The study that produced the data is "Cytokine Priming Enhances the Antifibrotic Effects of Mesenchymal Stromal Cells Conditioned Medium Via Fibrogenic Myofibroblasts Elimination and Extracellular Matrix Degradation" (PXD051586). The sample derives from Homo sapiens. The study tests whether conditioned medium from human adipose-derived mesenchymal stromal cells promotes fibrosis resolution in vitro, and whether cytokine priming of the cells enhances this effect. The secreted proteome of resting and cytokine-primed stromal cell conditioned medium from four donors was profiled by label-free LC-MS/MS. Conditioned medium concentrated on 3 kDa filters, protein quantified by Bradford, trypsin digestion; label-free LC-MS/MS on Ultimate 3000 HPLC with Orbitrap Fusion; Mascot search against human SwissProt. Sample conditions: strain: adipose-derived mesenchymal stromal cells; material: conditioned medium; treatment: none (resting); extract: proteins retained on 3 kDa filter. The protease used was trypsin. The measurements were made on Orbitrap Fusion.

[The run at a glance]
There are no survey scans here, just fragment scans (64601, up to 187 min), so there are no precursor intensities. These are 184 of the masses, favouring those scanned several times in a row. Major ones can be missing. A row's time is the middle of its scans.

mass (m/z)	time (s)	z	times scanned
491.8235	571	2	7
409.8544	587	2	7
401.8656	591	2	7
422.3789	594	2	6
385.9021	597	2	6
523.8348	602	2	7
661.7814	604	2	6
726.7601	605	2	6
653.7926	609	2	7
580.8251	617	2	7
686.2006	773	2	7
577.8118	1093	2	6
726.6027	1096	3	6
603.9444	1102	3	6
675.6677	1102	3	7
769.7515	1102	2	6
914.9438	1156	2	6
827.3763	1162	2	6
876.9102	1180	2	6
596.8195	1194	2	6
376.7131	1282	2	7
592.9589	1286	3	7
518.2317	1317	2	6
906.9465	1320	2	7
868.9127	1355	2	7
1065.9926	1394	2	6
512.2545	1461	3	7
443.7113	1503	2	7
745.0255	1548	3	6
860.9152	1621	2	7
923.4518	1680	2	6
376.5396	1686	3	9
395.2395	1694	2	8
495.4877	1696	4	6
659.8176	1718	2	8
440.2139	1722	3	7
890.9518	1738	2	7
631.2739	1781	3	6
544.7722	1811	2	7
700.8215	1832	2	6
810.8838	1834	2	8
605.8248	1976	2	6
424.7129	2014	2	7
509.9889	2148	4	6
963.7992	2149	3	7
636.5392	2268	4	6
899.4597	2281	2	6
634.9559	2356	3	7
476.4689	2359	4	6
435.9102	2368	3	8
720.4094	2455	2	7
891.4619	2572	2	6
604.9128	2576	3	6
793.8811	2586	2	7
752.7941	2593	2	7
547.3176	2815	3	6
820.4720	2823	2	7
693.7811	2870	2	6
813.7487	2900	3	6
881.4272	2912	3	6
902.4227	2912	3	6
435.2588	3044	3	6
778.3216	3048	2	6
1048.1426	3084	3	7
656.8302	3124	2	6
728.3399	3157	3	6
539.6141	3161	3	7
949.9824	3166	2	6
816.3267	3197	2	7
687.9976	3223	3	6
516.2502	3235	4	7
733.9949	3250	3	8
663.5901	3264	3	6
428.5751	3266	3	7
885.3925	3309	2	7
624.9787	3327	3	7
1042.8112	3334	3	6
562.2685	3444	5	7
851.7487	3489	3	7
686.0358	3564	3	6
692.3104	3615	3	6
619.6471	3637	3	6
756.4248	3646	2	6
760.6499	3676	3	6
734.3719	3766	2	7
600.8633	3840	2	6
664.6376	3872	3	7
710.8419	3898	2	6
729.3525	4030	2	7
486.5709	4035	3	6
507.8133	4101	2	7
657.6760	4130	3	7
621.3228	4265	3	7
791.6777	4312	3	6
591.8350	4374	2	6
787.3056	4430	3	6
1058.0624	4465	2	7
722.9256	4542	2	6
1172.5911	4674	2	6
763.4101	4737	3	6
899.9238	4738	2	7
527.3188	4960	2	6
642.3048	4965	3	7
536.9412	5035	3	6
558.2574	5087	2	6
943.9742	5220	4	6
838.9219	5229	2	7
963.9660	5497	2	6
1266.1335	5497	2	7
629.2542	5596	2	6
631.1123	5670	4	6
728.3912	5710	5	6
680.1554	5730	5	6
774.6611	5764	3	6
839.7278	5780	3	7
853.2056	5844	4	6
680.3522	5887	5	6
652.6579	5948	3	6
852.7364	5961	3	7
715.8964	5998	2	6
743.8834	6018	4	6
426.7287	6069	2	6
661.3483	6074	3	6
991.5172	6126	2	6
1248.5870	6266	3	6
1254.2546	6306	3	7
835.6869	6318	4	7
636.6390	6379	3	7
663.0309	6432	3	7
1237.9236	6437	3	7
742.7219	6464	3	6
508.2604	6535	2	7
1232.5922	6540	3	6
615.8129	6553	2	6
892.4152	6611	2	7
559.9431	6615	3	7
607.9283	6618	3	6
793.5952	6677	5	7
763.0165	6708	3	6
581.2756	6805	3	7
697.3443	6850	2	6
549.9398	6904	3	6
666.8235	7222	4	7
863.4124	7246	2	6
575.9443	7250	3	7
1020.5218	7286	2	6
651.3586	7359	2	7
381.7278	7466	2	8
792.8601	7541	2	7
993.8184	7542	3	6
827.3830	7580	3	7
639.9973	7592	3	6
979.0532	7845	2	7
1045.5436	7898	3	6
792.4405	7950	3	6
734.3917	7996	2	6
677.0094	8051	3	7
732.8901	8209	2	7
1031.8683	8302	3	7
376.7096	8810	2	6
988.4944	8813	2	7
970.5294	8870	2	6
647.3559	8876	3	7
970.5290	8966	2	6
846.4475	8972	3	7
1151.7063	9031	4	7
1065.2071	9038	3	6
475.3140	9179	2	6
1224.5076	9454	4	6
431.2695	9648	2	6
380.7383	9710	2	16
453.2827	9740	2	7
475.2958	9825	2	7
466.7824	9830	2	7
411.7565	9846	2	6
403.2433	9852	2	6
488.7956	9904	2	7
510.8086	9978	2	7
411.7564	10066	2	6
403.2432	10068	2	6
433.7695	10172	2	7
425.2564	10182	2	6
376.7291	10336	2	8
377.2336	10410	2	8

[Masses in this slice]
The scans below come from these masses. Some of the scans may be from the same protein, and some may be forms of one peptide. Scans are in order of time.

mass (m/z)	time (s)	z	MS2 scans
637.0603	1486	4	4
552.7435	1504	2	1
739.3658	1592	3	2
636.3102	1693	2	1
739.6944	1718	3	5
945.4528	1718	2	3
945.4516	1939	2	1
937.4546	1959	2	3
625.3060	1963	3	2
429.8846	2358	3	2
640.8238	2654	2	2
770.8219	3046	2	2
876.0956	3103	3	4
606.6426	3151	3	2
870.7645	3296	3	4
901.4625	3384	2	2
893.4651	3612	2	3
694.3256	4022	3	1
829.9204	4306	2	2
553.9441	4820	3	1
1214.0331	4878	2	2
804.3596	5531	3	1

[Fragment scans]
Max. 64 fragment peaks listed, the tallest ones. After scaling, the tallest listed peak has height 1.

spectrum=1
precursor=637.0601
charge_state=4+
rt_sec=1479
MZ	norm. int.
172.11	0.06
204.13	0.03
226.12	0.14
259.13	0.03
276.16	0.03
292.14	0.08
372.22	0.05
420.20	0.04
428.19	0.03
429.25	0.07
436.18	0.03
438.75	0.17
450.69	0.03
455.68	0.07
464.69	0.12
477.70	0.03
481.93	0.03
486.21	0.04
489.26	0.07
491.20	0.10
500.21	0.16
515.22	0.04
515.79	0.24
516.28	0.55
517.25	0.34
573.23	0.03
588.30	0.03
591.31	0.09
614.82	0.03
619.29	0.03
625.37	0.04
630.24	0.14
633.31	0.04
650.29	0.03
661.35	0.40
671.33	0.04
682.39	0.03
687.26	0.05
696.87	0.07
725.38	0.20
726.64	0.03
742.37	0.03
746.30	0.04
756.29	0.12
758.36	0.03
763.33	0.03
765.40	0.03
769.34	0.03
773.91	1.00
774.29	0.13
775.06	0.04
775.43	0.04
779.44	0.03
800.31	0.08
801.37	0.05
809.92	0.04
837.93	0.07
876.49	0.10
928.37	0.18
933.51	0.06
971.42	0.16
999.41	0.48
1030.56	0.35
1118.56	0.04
Ranking:
* GDRGEN[+0.9840]GSPGAPGAPGHPGPPGPVGPAGK: 98%
From: Collagen alpha-1(III) chain (COL3A1, P02461)
What each peak is:
204.13,y2
372.22,y4
429.25,y5
625.37,y7
682.39,y8
779.44,y9
876.49,y10
438.75,y10 2+
933.51,y11
1030.56,y12
515.79,y12 2+
661.35,y15 2+
696.87,y16 2+
725.38,y17 2+
773.91,y18 2+
516.28,y18 3+
837.93,y20 2+
591.31,y21 3+
515.22,b5
630.24,b6
687.26,b7
774.29,b8
436.18,b9 2+
928.37,b10
464.69,b10 2+
999.41,b11
500.21,b11 2+
765.40,y18-NH3 2+
756.29,b8-H2O
455.68,b10-H2O 2+
491.20,b11-H2O 2+
746.30,a8
971.42,a11
226.12,internal-PGA
292.14,internal-PGH
517.25,internal-PGAPGH

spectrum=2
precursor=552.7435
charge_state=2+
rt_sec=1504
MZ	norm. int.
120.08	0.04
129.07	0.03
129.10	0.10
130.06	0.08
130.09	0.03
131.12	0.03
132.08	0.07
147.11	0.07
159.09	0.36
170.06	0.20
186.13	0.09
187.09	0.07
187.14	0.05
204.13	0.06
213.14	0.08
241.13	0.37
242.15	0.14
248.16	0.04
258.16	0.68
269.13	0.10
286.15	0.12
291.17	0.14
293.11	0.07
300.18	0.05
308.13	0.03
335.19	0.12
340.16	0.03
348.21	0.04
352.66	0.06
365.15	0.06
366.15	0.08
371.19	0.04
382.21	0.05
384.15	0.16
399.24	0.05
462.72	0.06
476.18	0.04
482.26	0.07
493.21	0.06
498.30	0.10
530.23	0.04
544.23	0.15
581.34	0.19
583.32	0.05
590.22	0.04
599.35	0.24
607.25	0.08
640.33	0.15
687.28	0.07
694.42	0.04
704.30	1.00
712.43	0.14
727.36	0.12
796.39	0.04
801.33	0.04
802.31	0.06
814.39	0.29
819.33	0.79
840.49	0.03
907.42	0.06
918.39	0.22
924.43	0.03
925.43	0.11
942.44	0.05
Ranking:
* WVDPNQGC[+58.0055]K: 99%
From: Collagen alpha-1(III) chain (COL3A1, P02461)
What each peak is:
147.11,y1
308.13,y2
365.15,y3
493.21,y4
607.25,y5
704.30,y6
352.66,y6 2+
819.33,y7
918.39,y8
286.15,b2
129.10,y1-H2O
130.09,y1-NH3
476.18,y4-NH3
590.22,y5-NH3
687.28,y6-NH3
802.31,y7-NH3
258.16,a2
544.23,p-NH3 2+
340.16,internal-PNQ
159.09,W immonium

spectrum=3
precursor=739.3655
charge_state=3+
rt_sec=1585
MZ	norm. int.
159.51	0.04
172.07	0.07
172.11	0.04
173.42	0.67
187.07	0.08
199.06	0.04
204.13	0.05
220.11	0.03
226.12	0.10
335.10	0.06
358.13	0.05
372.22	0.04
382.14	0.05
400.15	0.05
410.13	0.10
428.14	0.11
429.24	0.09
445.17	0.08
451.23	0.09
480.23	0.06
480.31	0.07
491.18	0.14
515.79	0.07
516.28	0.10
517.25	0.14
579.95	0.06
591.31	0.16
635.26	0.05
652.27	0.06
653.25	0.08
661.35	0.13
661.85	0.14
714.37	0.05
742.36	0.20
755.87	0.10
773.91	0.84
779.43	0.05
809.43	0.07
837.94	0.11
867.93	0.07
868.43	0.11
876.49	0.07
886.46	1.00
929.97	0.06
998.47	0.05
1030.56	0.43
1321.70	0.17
Relative to scan 1, the neutral mass is about 329.14 Da lighter. Shared peaks include scan 1's y4, y5, y10, y12, y12 2+, y15 2+, y18 2+ and y20 2+. Moved by the same mass: scan 1's b7 to 358.13 (b4 here).
Ranking:
* GENGSPGAPGAPGHPGPPGPVGPAGK: 99%
From: Collagen alpha-1(III) chain (COL3A1, P02461)
What each peak is:
204.13,y2
372.22,y4
429.24,y5
876.49,y10
1030.56,y12
515.79,y12 2+
1321.70,y15
661.35,y15 2+
773.91,y18 2+
809.43,y19 2+
837.94,y20 2+
886.46,y21 2+
929.97,y22 2+
187.07,b2
358.13,b4
445.17,b5
428.14,b5-NH3
652.27,b8-H2O
653.25,b8-NH3
998.47,b24-NH3 2+
172.07,internal-NG
226.12,internal-PGA
451.23,internal-PGAPGA
517.25,internal-PGAPGH
661.85,y15 2+ M+1

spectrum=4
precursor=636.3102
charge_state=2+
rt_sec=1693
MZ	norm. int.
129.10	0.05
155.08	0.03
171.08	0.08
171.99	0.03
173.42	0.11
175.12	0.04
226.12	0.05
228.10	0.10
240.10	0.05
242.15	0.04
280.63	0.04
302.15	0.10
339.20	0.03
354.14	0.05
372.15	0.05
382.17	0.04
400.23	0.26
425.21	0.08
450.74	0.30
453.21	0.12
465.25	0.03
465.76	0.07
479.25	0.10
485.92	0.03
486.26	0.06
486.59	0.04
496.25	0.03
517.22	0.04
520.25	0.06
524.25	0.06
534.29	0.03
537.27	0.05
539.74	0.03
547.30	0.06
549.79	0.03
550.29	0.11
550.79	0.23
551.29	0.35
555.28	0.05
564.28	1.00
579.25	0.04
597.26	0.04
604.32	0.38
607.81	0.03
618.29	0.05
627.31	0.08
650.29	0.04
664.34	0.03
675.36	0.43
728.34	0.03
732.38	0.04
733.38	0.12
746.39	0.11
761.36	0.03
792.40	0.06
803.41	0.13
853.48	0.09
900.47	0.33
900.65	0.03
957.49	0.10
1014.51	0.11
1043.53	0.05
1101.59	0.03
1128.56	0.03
Ranking:
* GSP[+15.9949]GGPGAAGFPGAR: 90%
From: Collagen alpha-1(III) chain (COL3A1, P02461)
What each peak is:
175.12,y1
400.23,y4
547.30,y5
604.32,y6
675.36,y7
746.39,y8
803.41,y9
900.47,y10
450.74,y10 2+
957.49,y11
479.25,y11 2+
1014.51,y12
564.28,y13 2+
372.15,b5
597.26,b8
240.10,b3-H2O
354.14,b5-H2O
579.25,b8-H2O
650.29,b9-H2O
627.31,p-H2O 2+
155.08,internal-GP
171.08,internal-P[+15.9949]G
226.12,internal-PGA
228.10,internal-P[+15.9949]GG
382.17,internal-P[+15.9949]GGPG
453.21,internal-P[+15.9949]GGPGA

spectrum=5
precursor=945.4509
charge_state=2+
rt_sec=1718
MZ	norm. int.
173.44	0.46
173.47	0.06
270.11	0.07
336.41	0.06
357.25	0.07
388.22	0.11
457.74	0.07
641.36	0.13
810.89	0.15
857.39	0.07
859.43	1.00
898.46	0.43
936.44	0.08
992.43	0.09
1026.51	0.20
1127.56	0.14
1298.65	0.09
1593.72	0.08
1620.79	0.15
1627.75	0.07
Ranking:
* DGPPGPAGNTGAP[+15.9949]GSPGVSGPK: 35%
From: Collagen alpha-1(III) chain (COL3A1, P02461), if the peptide is right
What each peak is:
388.22,y4
641.36,y7
898.46,y10
1026.51,y12
1127.56,y13
1298.65,y15
1620.79,y19
810.89,y19 2+
859.43,y20 2+
270.11,b3
992.43,b12
936.44,p-H2O 2+

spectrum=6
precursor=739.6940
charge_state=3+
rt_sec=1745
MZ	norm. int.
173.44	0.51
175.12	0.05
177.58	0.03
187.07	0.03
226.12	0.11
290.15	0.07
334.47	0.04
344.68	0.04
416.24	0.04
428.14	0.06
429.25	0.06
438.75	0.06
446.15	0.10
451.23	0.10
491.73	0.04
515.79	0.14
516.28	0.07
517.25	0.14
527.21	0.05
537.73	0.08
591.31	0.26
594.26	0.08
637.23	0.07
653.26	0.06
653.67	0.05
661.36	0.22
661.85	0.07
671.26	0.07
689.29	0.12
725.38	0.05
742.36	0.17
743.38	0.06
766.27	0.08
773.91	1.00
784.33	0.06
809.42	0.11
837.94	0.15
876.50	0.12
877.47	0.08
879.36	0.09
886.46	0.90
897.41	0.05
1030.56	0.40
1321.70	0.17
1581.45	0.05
Against scan 3, the neutral mass is about 0.99 Da heavier. Recurring here: scan 3's y12, y12 2+, y15, y15 2+, y18 2+, y19 2+, y20 2+ and y21 2+. Moved by the same mass: scan 3's b5 to 446.15.
Ranking:
* GEN[+0.9840]GSPGAPGAPGHPGPPGPVGPAGK: 85%
From: Collagen alpha-1(III) chain (COL3A1, P02461)
What each peak is:
429.25,y5
876.50,y10
438.75,y10 2+
1030.56,y12
515.79,y12 2+
1321.70,y15
661.36,y15 2+
725.38,y17 2+
773.91,y18 2+
809.42,y19 2+
837.94,y20 2+
886.46,y21 2+
187.07,b2
446.15,b5
671.26,b8
594.26,b14 2+
428.14,b5-H2O
653.26,b8-H2O
879.36,b11-NH3
226.12,internal-PGA
451.23,internal-PGAPGA
517.25,internal-PGAPGH

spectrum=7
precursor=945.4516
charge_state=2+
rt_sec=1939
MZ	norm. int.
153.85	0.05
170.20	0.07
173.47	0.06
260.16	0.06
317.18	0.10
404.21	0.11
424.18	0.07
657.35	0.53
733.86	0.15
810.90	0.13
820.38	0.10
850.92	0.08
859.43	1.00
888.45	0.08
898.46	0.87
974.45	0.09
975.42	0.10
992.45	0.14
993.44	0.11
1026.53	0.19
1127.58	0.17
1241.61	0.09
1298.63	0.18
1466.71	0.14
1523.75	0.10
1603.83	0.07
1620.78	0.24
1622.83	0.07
Ranking:
* DGPPGPAGNTGAPGSPGVSGP[+15.9949]K: 75%
From: Collagen alpha-1(III) chain (COL3A1, P02461), if the peptide is right
What each peak is:
260.16,y2
317.18,y3
404.21,y4
657.35,y7
898.46,y10
1026.53,y12
1127.58,y13
1241.61,y14
1298.63,y15
1466.71,y17
733.86,y17 2+
1523.75,y18
1620.78,y19
810.90,y19 2+
859.43,y20 2+
424.18,b5
992.45,b12
850.92,y20-NH3 2+
975.42,b12-NH3

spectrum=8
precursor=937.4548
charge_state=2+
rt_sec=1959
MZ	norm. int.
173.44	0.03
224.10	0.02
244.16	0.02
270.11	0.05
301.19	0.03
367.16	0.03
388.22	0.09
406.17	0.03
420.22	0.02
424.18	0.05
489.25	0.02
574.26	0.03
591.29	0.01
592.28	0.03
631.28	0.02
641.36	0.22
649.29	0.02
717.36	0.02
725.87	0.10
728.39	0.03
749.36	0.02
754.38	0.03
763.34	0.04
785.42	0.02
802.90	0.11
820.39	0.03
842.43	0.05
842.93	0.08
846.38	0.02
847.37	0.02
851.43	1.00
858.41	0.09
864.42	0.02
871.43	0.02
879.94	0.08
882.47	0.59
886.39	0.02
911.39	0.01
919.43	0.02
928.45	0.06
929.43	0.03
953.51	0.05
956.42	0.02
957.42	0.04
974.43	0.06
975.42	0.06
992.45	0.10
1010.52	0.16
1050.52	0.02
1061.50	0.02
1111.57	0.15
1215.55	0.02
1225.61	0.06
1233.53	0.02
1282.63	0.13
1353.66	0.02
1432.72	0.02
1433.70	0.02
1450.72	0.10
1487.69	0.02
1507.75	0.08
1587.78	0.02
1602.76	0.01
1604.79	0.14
Ranking:
* DGPPGPAGNTGAPGSPGVSGPK: 99%
From: Collagen alpha-1(III) chain (COL3A1, P02461)
What each peak is:
244.16,y2
301.19,y3
388.22,y4
641.36,y7
728.39,y8
785.42,y9
882.47,y10
953.51,y11
1010.52,y12
1111.57,y13
1225.61,y14
1282.63,y15
1353.66,y16
1450.72,y17
725.87,y17 2+
1507.75,y18
754.38,y18 2+
1604.79,y19
802.90,y19 2+
851.43,y20 2+
879.94,y21 2+
270.11,b3
367.16,b4
424.18,b5
592.28,b7
649.29,b8
763.34,b9
992.45,b12
1432.72,y17-H2O
1433.70,y17-NH3
717.36,y17-NH3 2+
1587.78,y19-NH3
842.43,y20-H2O 2+
842.93,y20-NH3 2+
871.43,y21-NH3 2+
406.17,b5-H2O
574.26,b7-H2O
631.28,b8-H2O
846.38,b10-H2O
974.43,b12-H2O
975.42,b12-NH3
1215.55,b15-H2O
928.45,p-H2O 2+
420.22,internal-PPGPA

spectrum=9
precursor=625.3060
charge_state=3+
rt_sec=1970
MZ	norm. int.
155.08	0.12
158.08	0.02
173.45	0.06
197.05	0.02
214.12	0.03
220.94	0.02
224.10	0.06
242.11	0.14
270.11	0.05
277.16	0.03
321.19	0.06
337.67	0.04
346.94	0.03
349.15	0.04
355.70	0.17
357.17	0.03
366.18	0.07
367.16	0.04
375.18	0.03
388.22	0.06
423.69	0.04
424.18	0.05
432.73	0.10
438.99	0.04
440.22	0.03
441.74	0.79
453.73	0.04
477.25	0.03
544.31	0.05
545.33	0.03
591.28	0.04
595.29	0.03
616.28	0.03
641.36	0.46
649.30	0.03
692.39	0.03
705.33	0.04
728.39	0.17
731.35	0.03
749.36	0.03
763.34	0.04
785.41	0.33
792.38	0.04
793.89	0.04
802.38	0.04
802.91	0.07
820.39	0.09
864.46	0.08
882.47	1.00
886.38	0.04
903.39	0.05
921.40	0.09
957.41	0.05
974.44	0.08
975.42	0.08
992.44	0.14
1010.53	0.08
The same neutral mass as scan 8, in a different charge state and at about the same time. Shared peaks include scan 8's b12, y4, y7, y8, y9, y10, y12 and y19 2+.
Ranking:
* DGPPGPAGNTGAPGSPGVSGPK: 99%
From: Collagen alpha-1(III) chain (COL3A1, P02461)
What each peak is:
388.22,y4
544.31,y6
641.36,y7
321.19,y7 2+
728.39,y8
785.41,y9
882.47,y10
441.74,y10 2+
477.25,y11 2+
1010.53,y12
802.91,y19 2+
270.11,b3
367.16,b4
424.18,b5
649.30,b8
763.34,b9
921.40,b11
992.44,b12
355.70,y8-H2O 2+
864.46,y10-H2O
432.73,y10-H2O 2+
793.89,y19-H2O 2+
349.15,b4-H2O
903.39,b11-H2O
974.44,b12-H2O
975.42,b12-NH3
242.11,a3
155.08,internal-GP

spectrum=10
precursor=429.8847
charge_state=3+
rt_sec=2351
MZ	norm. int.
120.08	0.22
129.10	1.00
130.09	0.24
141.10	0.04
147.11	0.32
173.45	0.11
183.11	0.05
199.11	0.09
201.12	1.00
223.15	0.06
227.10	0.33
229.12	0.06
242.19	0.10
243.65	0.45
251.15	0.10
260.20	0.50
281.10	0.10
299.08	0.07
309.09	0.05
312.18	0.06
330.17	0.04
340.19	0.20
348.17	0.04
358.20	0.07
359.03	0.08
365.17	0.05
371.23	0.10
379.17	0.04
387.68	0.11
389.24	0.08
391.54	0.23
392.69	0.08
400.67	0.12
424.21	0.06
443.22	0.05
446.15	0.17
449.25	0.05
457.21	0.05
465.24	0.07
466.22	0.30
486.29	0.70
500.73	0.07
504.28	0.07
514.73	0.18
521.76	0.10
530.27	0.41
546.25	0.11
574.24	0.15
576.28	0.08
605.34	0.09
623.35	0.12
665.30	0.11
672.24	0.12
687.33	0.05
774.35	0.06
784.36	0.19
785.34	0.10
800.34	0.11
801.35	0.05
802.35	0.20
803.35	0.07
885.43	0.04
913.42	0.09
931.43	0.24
Ranking:
* DLKFC[+58.0055]HPELK: 99%
From: Collagen alpha-1(III) chain (COL3A1, P02461)
What each peak is:
147.11,y1
260.20,y2
389.24,y3
486.29,y4
243.65,y4 2+
623.35,y5
312.18,y5 2+
784.36,y6
392.69,y6 2+
931.43,y7
466.22,y7 2+
530.27,y8 2+
391.54,y9 3+
229.12,b2
504.28,b4
665.30,b5
802.35,b6
514.73,b8 2+
129.10,y1-H2O
130.09,y1-NH3
242.19,y2-H2O
371.23,y3-H2O
605.34,y5-H2O
913.42,y7-H2O
457.21,y7-H2O 2+
521.76,y8-NH3 2+
340.19,b3-NH3
201.12,a2
424.21,p-NH3 3+
199.11,internal-PE-CO
227.10,internal-PE
281.10,internal-FC[+58.0055]-CO
299.08,internal-C[+58.0055]H
309.09,internal-FC[+58.0055]
446.15,internal-FC[+58.0055]H
574.24,internal-KFC[+58.0055]H
120.08,F immonium

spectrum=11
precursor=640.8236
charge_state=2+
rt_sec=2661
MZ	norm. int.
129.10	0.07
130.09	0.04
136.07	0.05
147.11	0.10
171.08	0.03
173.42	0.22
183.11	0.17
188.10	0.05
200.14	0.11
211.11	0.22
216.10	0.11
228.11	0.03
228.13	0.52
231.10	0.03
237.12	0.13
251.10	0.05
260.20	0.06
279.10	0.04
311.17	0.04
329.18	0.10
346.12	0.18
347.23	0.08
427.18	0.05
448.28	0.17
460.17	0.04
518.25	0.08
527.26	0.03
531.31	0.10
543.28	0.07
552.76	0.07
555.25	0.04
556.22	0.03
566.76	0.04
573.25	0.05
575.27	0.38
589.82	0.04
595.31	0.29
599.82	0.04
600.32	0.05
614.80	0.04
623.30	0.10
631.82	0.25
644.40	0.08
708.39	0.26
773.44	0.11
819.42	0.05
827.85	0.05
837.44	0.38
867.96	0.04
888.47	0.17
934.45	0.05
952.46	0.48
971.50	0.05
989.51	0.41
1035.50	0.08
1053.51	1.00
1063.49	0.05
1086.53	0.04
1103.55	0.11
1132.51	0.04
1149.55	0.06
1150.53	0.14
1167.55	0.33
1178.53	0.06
Ranking:
* INTDEIM[+15.9949]TSLK: 99%
From: Collagen alpha-1(III) chain (COL3A1, P02461)
What each peak is:
147.11,y1
260.20,y2
347.23,y3
448.28,y4
595.31,y5
708.39,y6
837.44,y7
952.46,y8
1053.51,y9
527.26,y9 2+
1167.55,y10
228.13,b2
329.18,b3
573.25,b5
129.10,y1-H2O
130.09,y1-NH3
531.31,y5-CH4SO
644.40,y6-CH4SO
773.44,y7-CH4SO
819.42,y7-H2O
888.47,y8-CH4SO
934.45,y8-H2O
989.51,y9-CH4SO
1035.50,y9-H2O
518.25,y9-H2O 2+
1103.55,y10-CH4SO
1149.55,y10-H2O
1150.53,y10-NH3
575.27,y10-H2O 2+
211.11,b2-NH3
311.17,b3-H2O
427.18,b4-NH3
556.22,b5-NH3
200.14,a2
631.82,p-H2O 2+
188.10,internal-NT-CO
216.10,internal-NT
346.12,internal-TDE
460.17,internal-NTDE

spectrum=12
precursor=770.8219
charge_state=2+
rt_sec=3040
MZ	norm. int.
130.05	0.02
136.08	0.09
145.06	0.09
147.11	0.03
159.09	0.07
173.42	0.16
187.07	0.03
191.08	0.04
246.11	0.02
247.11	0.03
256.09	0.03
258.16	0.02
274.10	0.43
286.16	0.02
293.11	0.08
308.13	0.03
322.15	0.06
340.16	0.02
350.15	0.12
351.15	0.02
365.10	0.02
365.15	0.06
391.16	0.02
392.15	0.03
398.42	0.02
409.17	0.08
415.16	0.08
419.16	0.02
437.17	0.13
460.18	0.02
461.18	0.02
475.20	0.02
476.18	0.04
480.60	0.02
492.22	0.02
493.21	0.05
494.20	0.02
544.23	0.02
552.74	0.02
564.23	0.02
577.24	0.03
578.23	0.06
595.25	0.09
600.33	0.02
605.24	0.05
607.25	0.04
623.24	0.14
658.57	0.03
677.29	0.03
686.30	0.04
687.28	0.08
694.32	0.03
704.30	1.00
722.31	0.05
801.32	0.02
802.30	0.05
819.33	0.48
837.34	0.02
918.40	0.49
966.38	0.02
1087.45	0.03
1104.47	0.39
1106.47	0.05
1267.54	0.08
Against scan 2, this peptide measures about 436.16 Da heavier. Shared peaks include scan 2's y1, y2, y3, y4, y5, y6, y7 and y8. Moved by the same mass: scan 2's b2 to 722.31 (b6 here).
Ranking:
* SGEYWVDPNQGC[+58.0055]K: 99%
From: Collagen alpha-1(III) chain (COL3A1, P02461)
What each peak is:
147.11,y1
308.13,y2
365.15,y3
493.21,y4
607.25,y5
704.30,y6
819.33,y7
918.40,y8
1104.47,y9
552.74,y9 2+
1267.54,y10
145.06,b2
274.10,b3
437.17,b4
623.24,b5
722.31,b6
837.34,b7
475.20,y4-H2O
476.18,y4-NH3
687.28,y6-NH3
801.32,y7-H2O
802.30,y7-NH3
1087.45,y9-NH3
544.23,y9-NH3 2+
256.09,b3-H2O
419.16,b4-H2O
605.24,b5-H2O
246.11,a3
409.17,a4
595.25,a5
694.32,a6
187.07,internal-GE
258.16,internal-WV-CO
286.16,internal-WV
293.11,internal-EY
322.15,internal-YW-CO
340.16,internal-PNQ
350.15,internal-YW
136.08,Y immonium
159.09,W immonium

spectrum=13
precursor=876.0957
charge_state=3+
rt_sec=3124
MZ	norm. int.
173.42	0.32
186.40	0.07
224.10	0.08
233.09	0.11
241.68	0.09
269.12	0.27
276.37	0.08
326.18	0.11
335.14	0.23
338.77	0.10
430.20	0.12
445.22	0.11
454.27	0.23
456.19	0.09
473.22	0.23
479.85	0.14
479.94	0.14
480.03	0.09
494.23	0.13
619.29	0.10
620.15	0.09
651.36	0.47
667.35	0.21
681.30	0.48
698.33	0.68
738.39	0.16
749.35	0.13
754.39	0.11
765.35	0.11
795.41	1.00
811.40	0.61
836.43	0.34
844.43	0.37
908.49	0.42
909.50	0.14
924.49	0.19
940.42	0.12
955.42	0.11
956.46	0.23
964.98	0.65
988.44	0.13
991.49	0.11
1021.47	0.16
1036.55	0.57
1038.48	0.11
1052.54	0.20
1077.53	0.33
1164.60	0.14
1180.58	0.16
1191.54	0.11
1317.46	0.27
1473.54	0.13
Ranking:
* GFPGNPGAP[+15.9949]GSPGPAGQQGAIGSPGPAGPR: 20%
* GFPGNPGAPGSP[+15.9949]GPAGQQGAIGSPGPAGPR: 15%
From: Collagen alpha-1(III) chain (COL3A1, P02461), if the peptide is right
What each peak is for the leading candidate:
651.36,y7
326.18,y7 2+
738.39,y8
795.41,y9
908.49,y10
1036.55,y12
1164.60,y13
836.43,y19 2+
964.98,y22 2+
1077.53,y25 2+
473.22,b5
698.33,b8
955.42,b11
956.46,y22-NH3 2+
991.49,y23-H2O 2+
456.19,b5-NH3
681.30,b8-NH3
445.22,a5
269.12,internal-PGN
494.23,internal-PGNPGA

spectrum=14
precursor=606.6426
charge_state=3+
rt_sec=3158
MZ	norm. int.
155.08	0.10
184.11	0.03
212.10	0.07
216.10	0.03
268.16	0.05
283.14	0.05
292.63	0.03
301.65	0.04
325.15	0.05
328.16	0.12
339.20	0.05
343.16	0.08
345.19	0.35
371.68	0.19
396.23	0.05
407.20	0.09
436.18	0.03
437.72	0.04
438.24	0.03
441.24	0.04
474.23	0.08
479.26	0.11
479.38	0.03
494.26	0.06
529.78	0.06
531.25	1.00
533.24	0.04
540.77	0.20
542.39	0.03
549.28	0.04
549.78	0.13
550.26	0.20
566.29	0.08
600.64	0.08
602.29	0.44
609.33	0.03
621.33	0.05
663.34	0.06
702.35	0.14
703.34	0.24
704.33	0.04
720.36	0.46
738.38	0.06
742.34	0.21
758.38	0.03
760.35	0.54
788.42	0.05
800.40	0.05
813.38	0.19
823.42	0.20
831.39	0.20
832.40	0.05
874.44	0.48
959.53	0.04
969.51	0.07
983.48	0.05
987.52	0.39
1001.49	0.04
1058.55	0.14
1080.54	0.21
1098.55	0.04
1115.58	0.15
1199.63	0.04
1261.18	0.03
Ranking:
* GPP[+15.9949]GPQGLPGLAGTAGEP[+15.9949]GR: 70%
From: Collagen alpha-1(III) chain (COL3A1, P02461), if the peptide is right
What each peak is:
345.19,y3
474.23,y4
531.25,y5
602.29,y6
301.65,y6 2+
703.34,y7
760.35,y8
831.39,y9
1001.49,y11
1098.55,y12
549.78,y12 2+
155.08,b2
325.15,b4
550.26,b6
720.36,b8
874.44,b10
987.52,b11
1058.55,b12
1115.58,b13
328.16,y3-NH3
343.16,y7-H2O 2+
742.34,y8-H2O
371.68,y8-H2O 2+
813.38,y9-H2O
407.20,y9-H2O 2+
983.48,y11-H2O
1080.54,y12-H2O
540.77,y12-H2O 2+
738.38,y16-H2O 2+
823.42,y18-H2O 2+
533.24,b6-NH3
702.35,b8-H2O
969.51,b11-H2O
600.64,p-H2O 3+
268.16,internal-GLP
283.14,internal-GPQ
339.20,internal-PGLA
566.29,internal-P[+15.9949]GPQGL

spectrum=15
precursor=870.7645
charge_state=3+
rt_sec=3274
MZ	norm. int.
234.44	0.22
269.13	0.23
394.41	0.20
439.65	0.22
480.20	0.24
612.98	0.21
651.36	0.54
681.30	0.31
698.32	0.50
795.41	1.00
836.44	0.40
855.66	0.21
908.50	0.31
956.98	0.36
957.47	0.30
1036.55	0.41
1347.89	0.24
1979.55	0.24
Ranking:
* GFPGNPGAPGSPGPAGQQGAIGSPGPAGPR: 60%
From: Collagen alpha-1(III) chain (COL3A1, P02461), if the peptide is right
What each peak is:
651.36,y7
795.41,y9
908.50,y10
1036.55,y12
836.44,y19 2+
956.98,y22 2+
698.32,b8
681.30,b8-NH3
269.13,internal-PGN

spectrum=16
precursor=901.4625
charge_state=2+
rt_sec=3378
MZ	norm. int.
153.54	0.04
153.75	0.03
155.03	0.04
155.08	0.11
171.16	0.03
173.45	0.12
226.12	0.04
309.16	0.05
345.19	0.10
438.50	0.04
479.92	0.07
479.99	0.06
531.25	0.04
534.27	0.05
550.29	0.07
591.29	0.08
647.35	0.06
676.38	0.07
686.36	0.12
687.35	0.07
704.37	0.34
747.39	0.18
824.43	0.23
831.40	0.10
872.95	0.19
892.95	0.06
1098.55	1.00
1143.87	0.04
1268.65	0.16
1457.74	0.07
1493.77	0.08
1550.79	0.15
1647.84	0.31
Ranking:
* GPPGPQGLPGLAGTAGEP[+15.9949]GR: 70%
From: Collagen alpha-1(III) chain (COL3A1, P02461), if the peptide is right
What each peak is:
345.19,y3
531.25,y5
831.40,y9
1098.55,y12
1268.65,y14
1493.77,y16
747.39,y16 2+
1550.79,y17
1647.84,y18
824.43,y18 2+
872.95,y19 2+
155.08,b2
309.16,b4
534.27,b6
591.29,b7
704.37,b8
1457.74,b17
686.36,b8-H2O
687.35,b8-NH3
676.38,a8
892.95,p-NH3 2+
226.12,internal-PQ

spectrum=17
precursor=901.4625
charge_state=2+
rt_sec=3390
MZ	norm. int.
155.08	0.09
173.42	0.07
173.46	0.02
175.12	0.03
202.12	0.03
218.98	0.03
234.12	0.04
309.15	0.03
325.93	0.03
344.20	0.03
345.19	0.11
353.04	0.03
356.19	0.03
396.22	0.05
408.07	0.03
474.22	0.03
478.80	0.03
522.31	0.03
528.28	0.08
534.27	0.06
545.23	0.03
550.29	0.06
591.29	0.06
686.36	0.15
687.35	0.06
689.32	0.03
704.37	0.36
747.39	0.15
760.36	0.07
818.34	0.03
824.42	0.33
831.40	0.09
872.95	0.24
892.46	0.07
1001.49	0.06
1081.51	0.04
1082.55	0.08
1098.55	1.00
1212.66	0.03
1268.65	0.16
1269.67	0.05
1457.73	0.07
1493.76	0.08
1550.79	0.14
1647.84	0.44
Ranking:
* GPPGPQGLPGLAGTAGEP[+15.9949]GR: 75%
From: Collagen alpha-1(III) chain (COL3A1, P02461), if the peptide is right
What each peak is:
175.12,y1
345.19,y3
474.22,y4
760.36,y8
831.40,y9
1001.49,y11
1098.55,y12
1268.65,y14
1493.76,y16
747.39,y16 2+
1550.79,y17
1647.84,y18
824.42,y18 2+
872.95,y19 2+
155.08,b2
309.15,b4
534.27,b6
591.29,b7
704.37,b8
1457.73,b17
1081.51,y12-NH3
234.12,b3-H2O
686.36,b8-H2O
687.35,b8-NH3
1082.55,b13-NH3
892.46,p-H2O 2+
396.22,internal-PQGL
550.29,internal-PGPQGL

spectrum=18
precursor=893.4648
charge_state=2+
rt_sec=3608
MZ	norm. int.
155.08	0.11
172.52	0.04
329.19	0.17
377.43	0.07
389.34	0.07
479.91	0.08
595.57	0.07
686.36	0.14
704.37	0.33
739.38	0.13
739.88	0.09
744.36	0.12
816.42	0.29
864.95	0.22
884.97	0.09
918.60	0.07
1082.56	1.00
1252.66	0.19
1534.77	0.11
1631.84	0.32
Ranking:
* GPPGPQGLPGLAGTAGEPGR: 90%
From: Collagen alpha-1(III) chain (COL3A1, P02461)
What each peak is:
329.19,y3
744.36,y8
1082.56,y12
1252.66,y14
739.38,y16 2+
1631.84,y18
816.42,y18 2+
864.95,y19 2+
155.08,b2
704.37,b8
686.36,b8-H2O

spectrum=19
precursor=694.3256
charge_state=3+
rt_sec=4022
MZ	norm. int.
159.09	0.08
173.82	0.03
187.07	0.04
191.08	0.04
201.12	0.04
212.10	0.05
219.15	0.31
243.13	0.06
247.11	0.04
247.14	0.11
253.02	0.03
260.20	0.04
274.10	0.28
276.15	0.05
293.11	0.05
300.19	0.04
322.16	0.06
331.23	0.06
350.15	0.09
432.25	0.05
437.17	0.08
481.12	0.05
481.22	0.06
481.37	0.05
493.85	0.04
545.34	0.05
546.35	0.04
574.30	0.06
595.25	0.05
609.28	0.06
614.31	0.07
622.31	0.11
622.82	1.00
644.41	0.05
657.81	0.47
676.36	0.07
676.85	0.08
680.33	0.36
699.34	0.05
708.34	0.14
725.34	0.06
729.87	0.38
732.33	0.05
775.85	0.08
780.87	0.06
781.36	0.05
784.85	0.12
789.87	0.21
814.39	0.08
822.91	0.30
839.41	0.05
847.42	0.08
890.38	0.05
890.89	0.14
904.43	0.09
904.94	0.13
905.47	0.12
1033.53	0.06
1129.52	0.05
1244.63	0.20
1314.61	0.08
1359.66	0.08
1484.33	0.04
Compared with scan 12, this peptide measures about 540.33 Da heavier. Recurring here: that scan's b3 and b4. Shifted by that mass, divided by the ion's charge: that scan's y3 to 905.47 (y8 here), y4 to 1033.53 (y9 here), y6 to 1244.63 (y11 here), y7 to 1359.66 (y12 here), y9 2+ to 822.91 (y14 2+ here).
Ranking:
* SGEYWVDPNQGC[+58.0055]KLDAIK: 99%
From: Collagen alpha-1(III) chain (COL3A1, P02461)
What each peak is:
260.20,y2
331.23,y3
905.47,y8
1033.53,y9
574.30,y10 2+
1244.63,y11
622.82,y11 2+
1359.66,y12
680.33,y12 2+
729.87,y13 2+
822.91,y14 2+
904.43,y15 2+
274.10,b3
437.17,b4
614.31,y11-NH3 2+
814.39,y14-NH3 2+
187.07,internal-GE
212.10,internal-PN
293.11,internal-EY
322.16,internal-YW-CO
350.15,internal-YW
159.09,W immonium

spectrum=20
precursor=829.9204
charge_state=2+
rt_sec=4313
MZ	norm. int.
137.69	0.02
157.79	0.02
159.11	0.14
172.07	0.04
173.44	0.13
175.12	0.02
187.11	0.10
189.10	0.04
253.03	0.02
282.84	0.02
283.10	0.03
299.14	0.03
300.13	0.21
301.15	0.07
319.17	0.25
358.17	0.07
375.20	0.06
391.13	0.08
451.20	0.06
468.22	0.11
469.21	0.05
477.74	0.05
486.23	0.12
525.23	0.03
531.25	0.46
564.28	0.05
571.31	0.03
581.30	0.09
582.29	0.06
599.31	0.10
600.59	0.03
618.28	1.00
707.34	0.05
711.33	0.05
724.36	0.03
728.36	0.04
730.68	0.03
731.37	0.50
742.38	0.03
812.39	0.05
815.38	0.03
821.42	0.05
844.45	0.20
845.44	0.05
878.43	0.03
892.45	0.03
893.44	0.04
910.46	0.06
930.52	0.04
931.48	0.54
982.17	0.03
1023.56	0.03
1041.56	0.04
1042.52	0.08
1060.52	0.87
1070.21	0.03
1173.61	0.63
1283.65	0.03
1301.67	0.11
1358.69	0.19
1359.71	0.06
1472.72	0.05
Ranking:
* SVNGQIESLISPDGSR: 99%
From: Collagen alpha-1(III) chain (COL3A1, P02461)
What each peak is:
175.12,y1
319.17,y3
531.25,y5
618.28,y6
731.37,y7
844.45,y8
931.48,y9
1060.52,y10
1173.61,y11
1301.67,y12
1358.69,y13
1472.72,y14
187.11,b2
301.15,b3
358.17,b4
486.23,b5
599.31,b6
728.36,b7
815.38,b8
1041.56,b10
1042.52,y10-H2O
1283.65,y12-H2O
468.22,b5-H2O
469.21,b5-NH3
581.30,b6-H2O
582.29,b6-NH3
711.33,b7-NH3
910.46,b9-H2O
1023.56,b10-H2O
159.11,a2
172.07,internal-NG
300.13,internal-NGQ

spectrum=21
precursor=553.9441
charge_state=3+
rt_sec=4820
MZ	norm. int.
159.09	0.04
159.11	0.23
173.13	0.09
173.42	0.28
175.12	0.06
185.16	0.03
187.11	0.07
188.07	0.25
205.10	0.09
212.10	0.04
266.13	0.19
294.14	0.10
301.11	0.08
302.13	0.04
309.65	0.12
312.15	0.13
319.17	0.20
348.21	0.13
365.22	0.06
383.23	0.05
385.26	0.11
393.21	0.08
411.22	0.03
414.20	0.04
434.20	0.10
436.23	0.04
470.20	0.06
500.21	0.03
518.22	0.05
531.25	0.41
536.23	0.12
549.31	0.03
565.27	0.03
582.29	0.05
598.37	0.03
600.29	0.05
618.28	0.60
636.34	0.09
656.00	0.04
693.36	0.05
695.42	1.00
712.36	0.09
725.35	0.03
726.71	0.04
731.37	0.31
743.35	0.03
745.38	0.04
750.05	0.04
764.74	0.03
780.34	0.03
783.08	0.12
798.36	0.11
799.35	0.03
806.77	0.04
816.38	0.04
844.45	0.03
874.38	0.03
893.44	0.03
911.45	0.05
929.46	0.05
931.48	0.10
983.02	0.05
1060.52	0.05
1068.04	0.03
Relative to scan 20, the neutral mass is about 0.98 Da heavier. The peaks in common include that scan's y1, y3, y5, y6, y7, y8, y9 and y10. Shifted by that mass: that scan's b3 to 302.13, b6 to 600.29, b8 to 816.38.
Ranking:
* SVN[+0.9840]GQIESLISPDGSR: 98%
From: Collagen alpha-1(III) chain (COL3A1, P02461)
What each peak is:
175.12,y1
319.17,y3
434.20,y4
531.25,y5
266.13,y5 2+
618.28,y6
309.65,y6 2+
731.37,y7
844.45,y8
931.48,y9
1060.52,y10
187.11,b2
302.13,b3
600.29,b6
816.38,b8
929.46,b9
582.29,b6-H2O
798.36,b8-H2O
799.35,b8-NH3
911.45,b9-H2O
159.11,a2
301.11,internal-N[+0.9840]GQ
414.20,internal-N[+0.9840]GQI

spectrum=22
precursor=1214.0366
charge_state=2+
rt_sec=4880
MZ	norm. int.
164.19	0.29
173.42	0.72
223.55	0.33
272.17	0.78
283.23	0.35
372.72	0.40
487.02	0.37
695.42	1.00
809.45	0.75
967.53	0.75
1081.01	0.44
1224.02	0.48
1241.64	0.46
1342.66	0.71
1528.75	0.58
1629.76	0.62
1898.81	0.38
Ranking:
* VFC[+58.0055]NM[+15.9949]ETGETC[+58.0055]ISANPLNVPR: 90%
From: Collagen alpha-1(III) chain (COL3A1, P02461)
What each peak is:
272.17,y2
695.42,y6
809.45,y7
967.53,y9
1241.64,y11
1342.66,y12
1528.75,y14
1629.76,y15

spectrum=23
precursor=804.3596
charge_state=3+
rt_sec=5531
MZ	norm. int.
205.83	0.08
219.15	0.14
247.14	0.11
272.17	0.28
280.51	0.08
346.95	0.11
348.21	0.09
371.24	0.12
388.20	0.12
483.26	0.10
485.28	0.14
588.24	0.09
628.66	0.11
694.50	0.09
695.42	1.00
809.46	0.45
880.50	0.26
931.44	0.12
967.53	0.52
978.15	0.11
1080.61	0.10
Compared with scan 22, this peptide measures about 16.00 Da lighter. Recurring here: that scan's y2, y6, y7 and y9.
Ranking:
* VFC[+58.0055]NMETGETC[+58.0055]ISANPLNVPR: 90%
From: Collagen alpha-1(III) chain (COL3A1, P02461)
What each peak is:
272.17,y2
371.24,y3
485.28,y4
695.42,y6
348.21,y6 2+
809.46,y7
880.50,y8
967.53,y9
1080.61,y10
247.14,b2
219.15,a2

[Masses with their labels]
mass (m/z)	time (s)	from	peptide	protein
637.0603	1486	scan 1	GDRGEN[+0.9840]GSPGAPGAPGHPGPPGPVGPAGK	COL3A1
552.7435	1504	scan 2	WVDPNQGC[+58.0055]K	COL3A1
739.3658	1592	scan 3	GENGSPGAPGAPGHPGPPGPVGPAGK	COL3A1
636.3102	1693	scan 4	GSP[+15.9949]GGPGAAGFPGAR	COL3A1
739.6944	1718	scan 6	GEN[+0.9840]GSPGAPGAPGHPGPPGPVGPAGK	COL3A1
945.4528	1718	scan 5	DGPPGPAGNTGAP[+15.9949]GSPGVSGPK (only a guess)	COL3A1, if the peptide is right
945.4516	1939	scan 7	DGPPGPAGNTGAPGSPGVSGP[+15.9949]K (uncertain)	COL3A1, if the peptide is right
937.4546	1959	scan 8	DGPPGPAGNTGAPGSPGVSGPK	COL3A1
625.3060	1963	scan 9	DGPPGPAGNTGAPGSPGVSGPK	COL3A1
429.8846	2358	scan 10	DLKFC[+58.0055]HPELK	COL3A1
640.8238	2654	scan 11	INTDEIM[+15.9949]TSLK	COL3A1
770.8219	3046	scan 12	SGEYWVDPNQGC[+58.0055]K	COL3A1
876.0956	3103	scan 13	GFPGNPGAP[+15.9949]GSPGPAGQQGAIGSPGPAGPR (only a guess)	COL3A1, if the peptide is right
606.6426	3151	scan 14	GPP[+15.9949]GPQGLPGLAGTAGEP[+15.9949]GR (uncertain)	COL3A1, if the peptide is right
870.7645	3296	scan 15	GFPGNPGAPGSPGPAGQQGAIGSPGPAGPR (uncertain)	COL3A1, if the peptide is right
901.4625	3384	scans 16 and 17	GPPGPQGLPGLAGTAGEP[+15.9949]GR (uncertain)	COL3A1, if the peptide is right
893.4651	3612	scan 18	GPPGPQGLPGLAGTAGEPGR	COL3A1
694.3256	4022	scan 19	SGEYWVDPNQGC[+58.0055]KLDAIK	COL3A1
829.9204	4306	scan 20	SVNGQIESLISPDGSR	COL3A1
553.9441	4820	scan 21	SVN[+0.9840]GQIESLISPDGSR	COL3A1
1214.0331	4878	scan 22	VFC[+58.0055]NM[+15.9949]ETGETC[+58.0055]ISANPLNVPR	COL3A1
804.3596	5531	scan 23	VFC[+58.0055]NMETGETC[+58.0055]ISANPLNVPR	COL3A1

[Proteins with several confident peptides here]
- Scans 1, 2, 3, 4, 6, 8, 9, 10, 11, 12, 18, 19, 20, 21, 22 and 23: 12 peptides of Collagen alpha-1(III) chain (COL3A1, P02461). These scans cover residues 864-878, 902-923, 993-1012, 1032-1060, 1229-1255 and 1264-1312 of its 1466 residues. Scans 5, 7, 13, 14, 15, 16 and 17 may belong here too.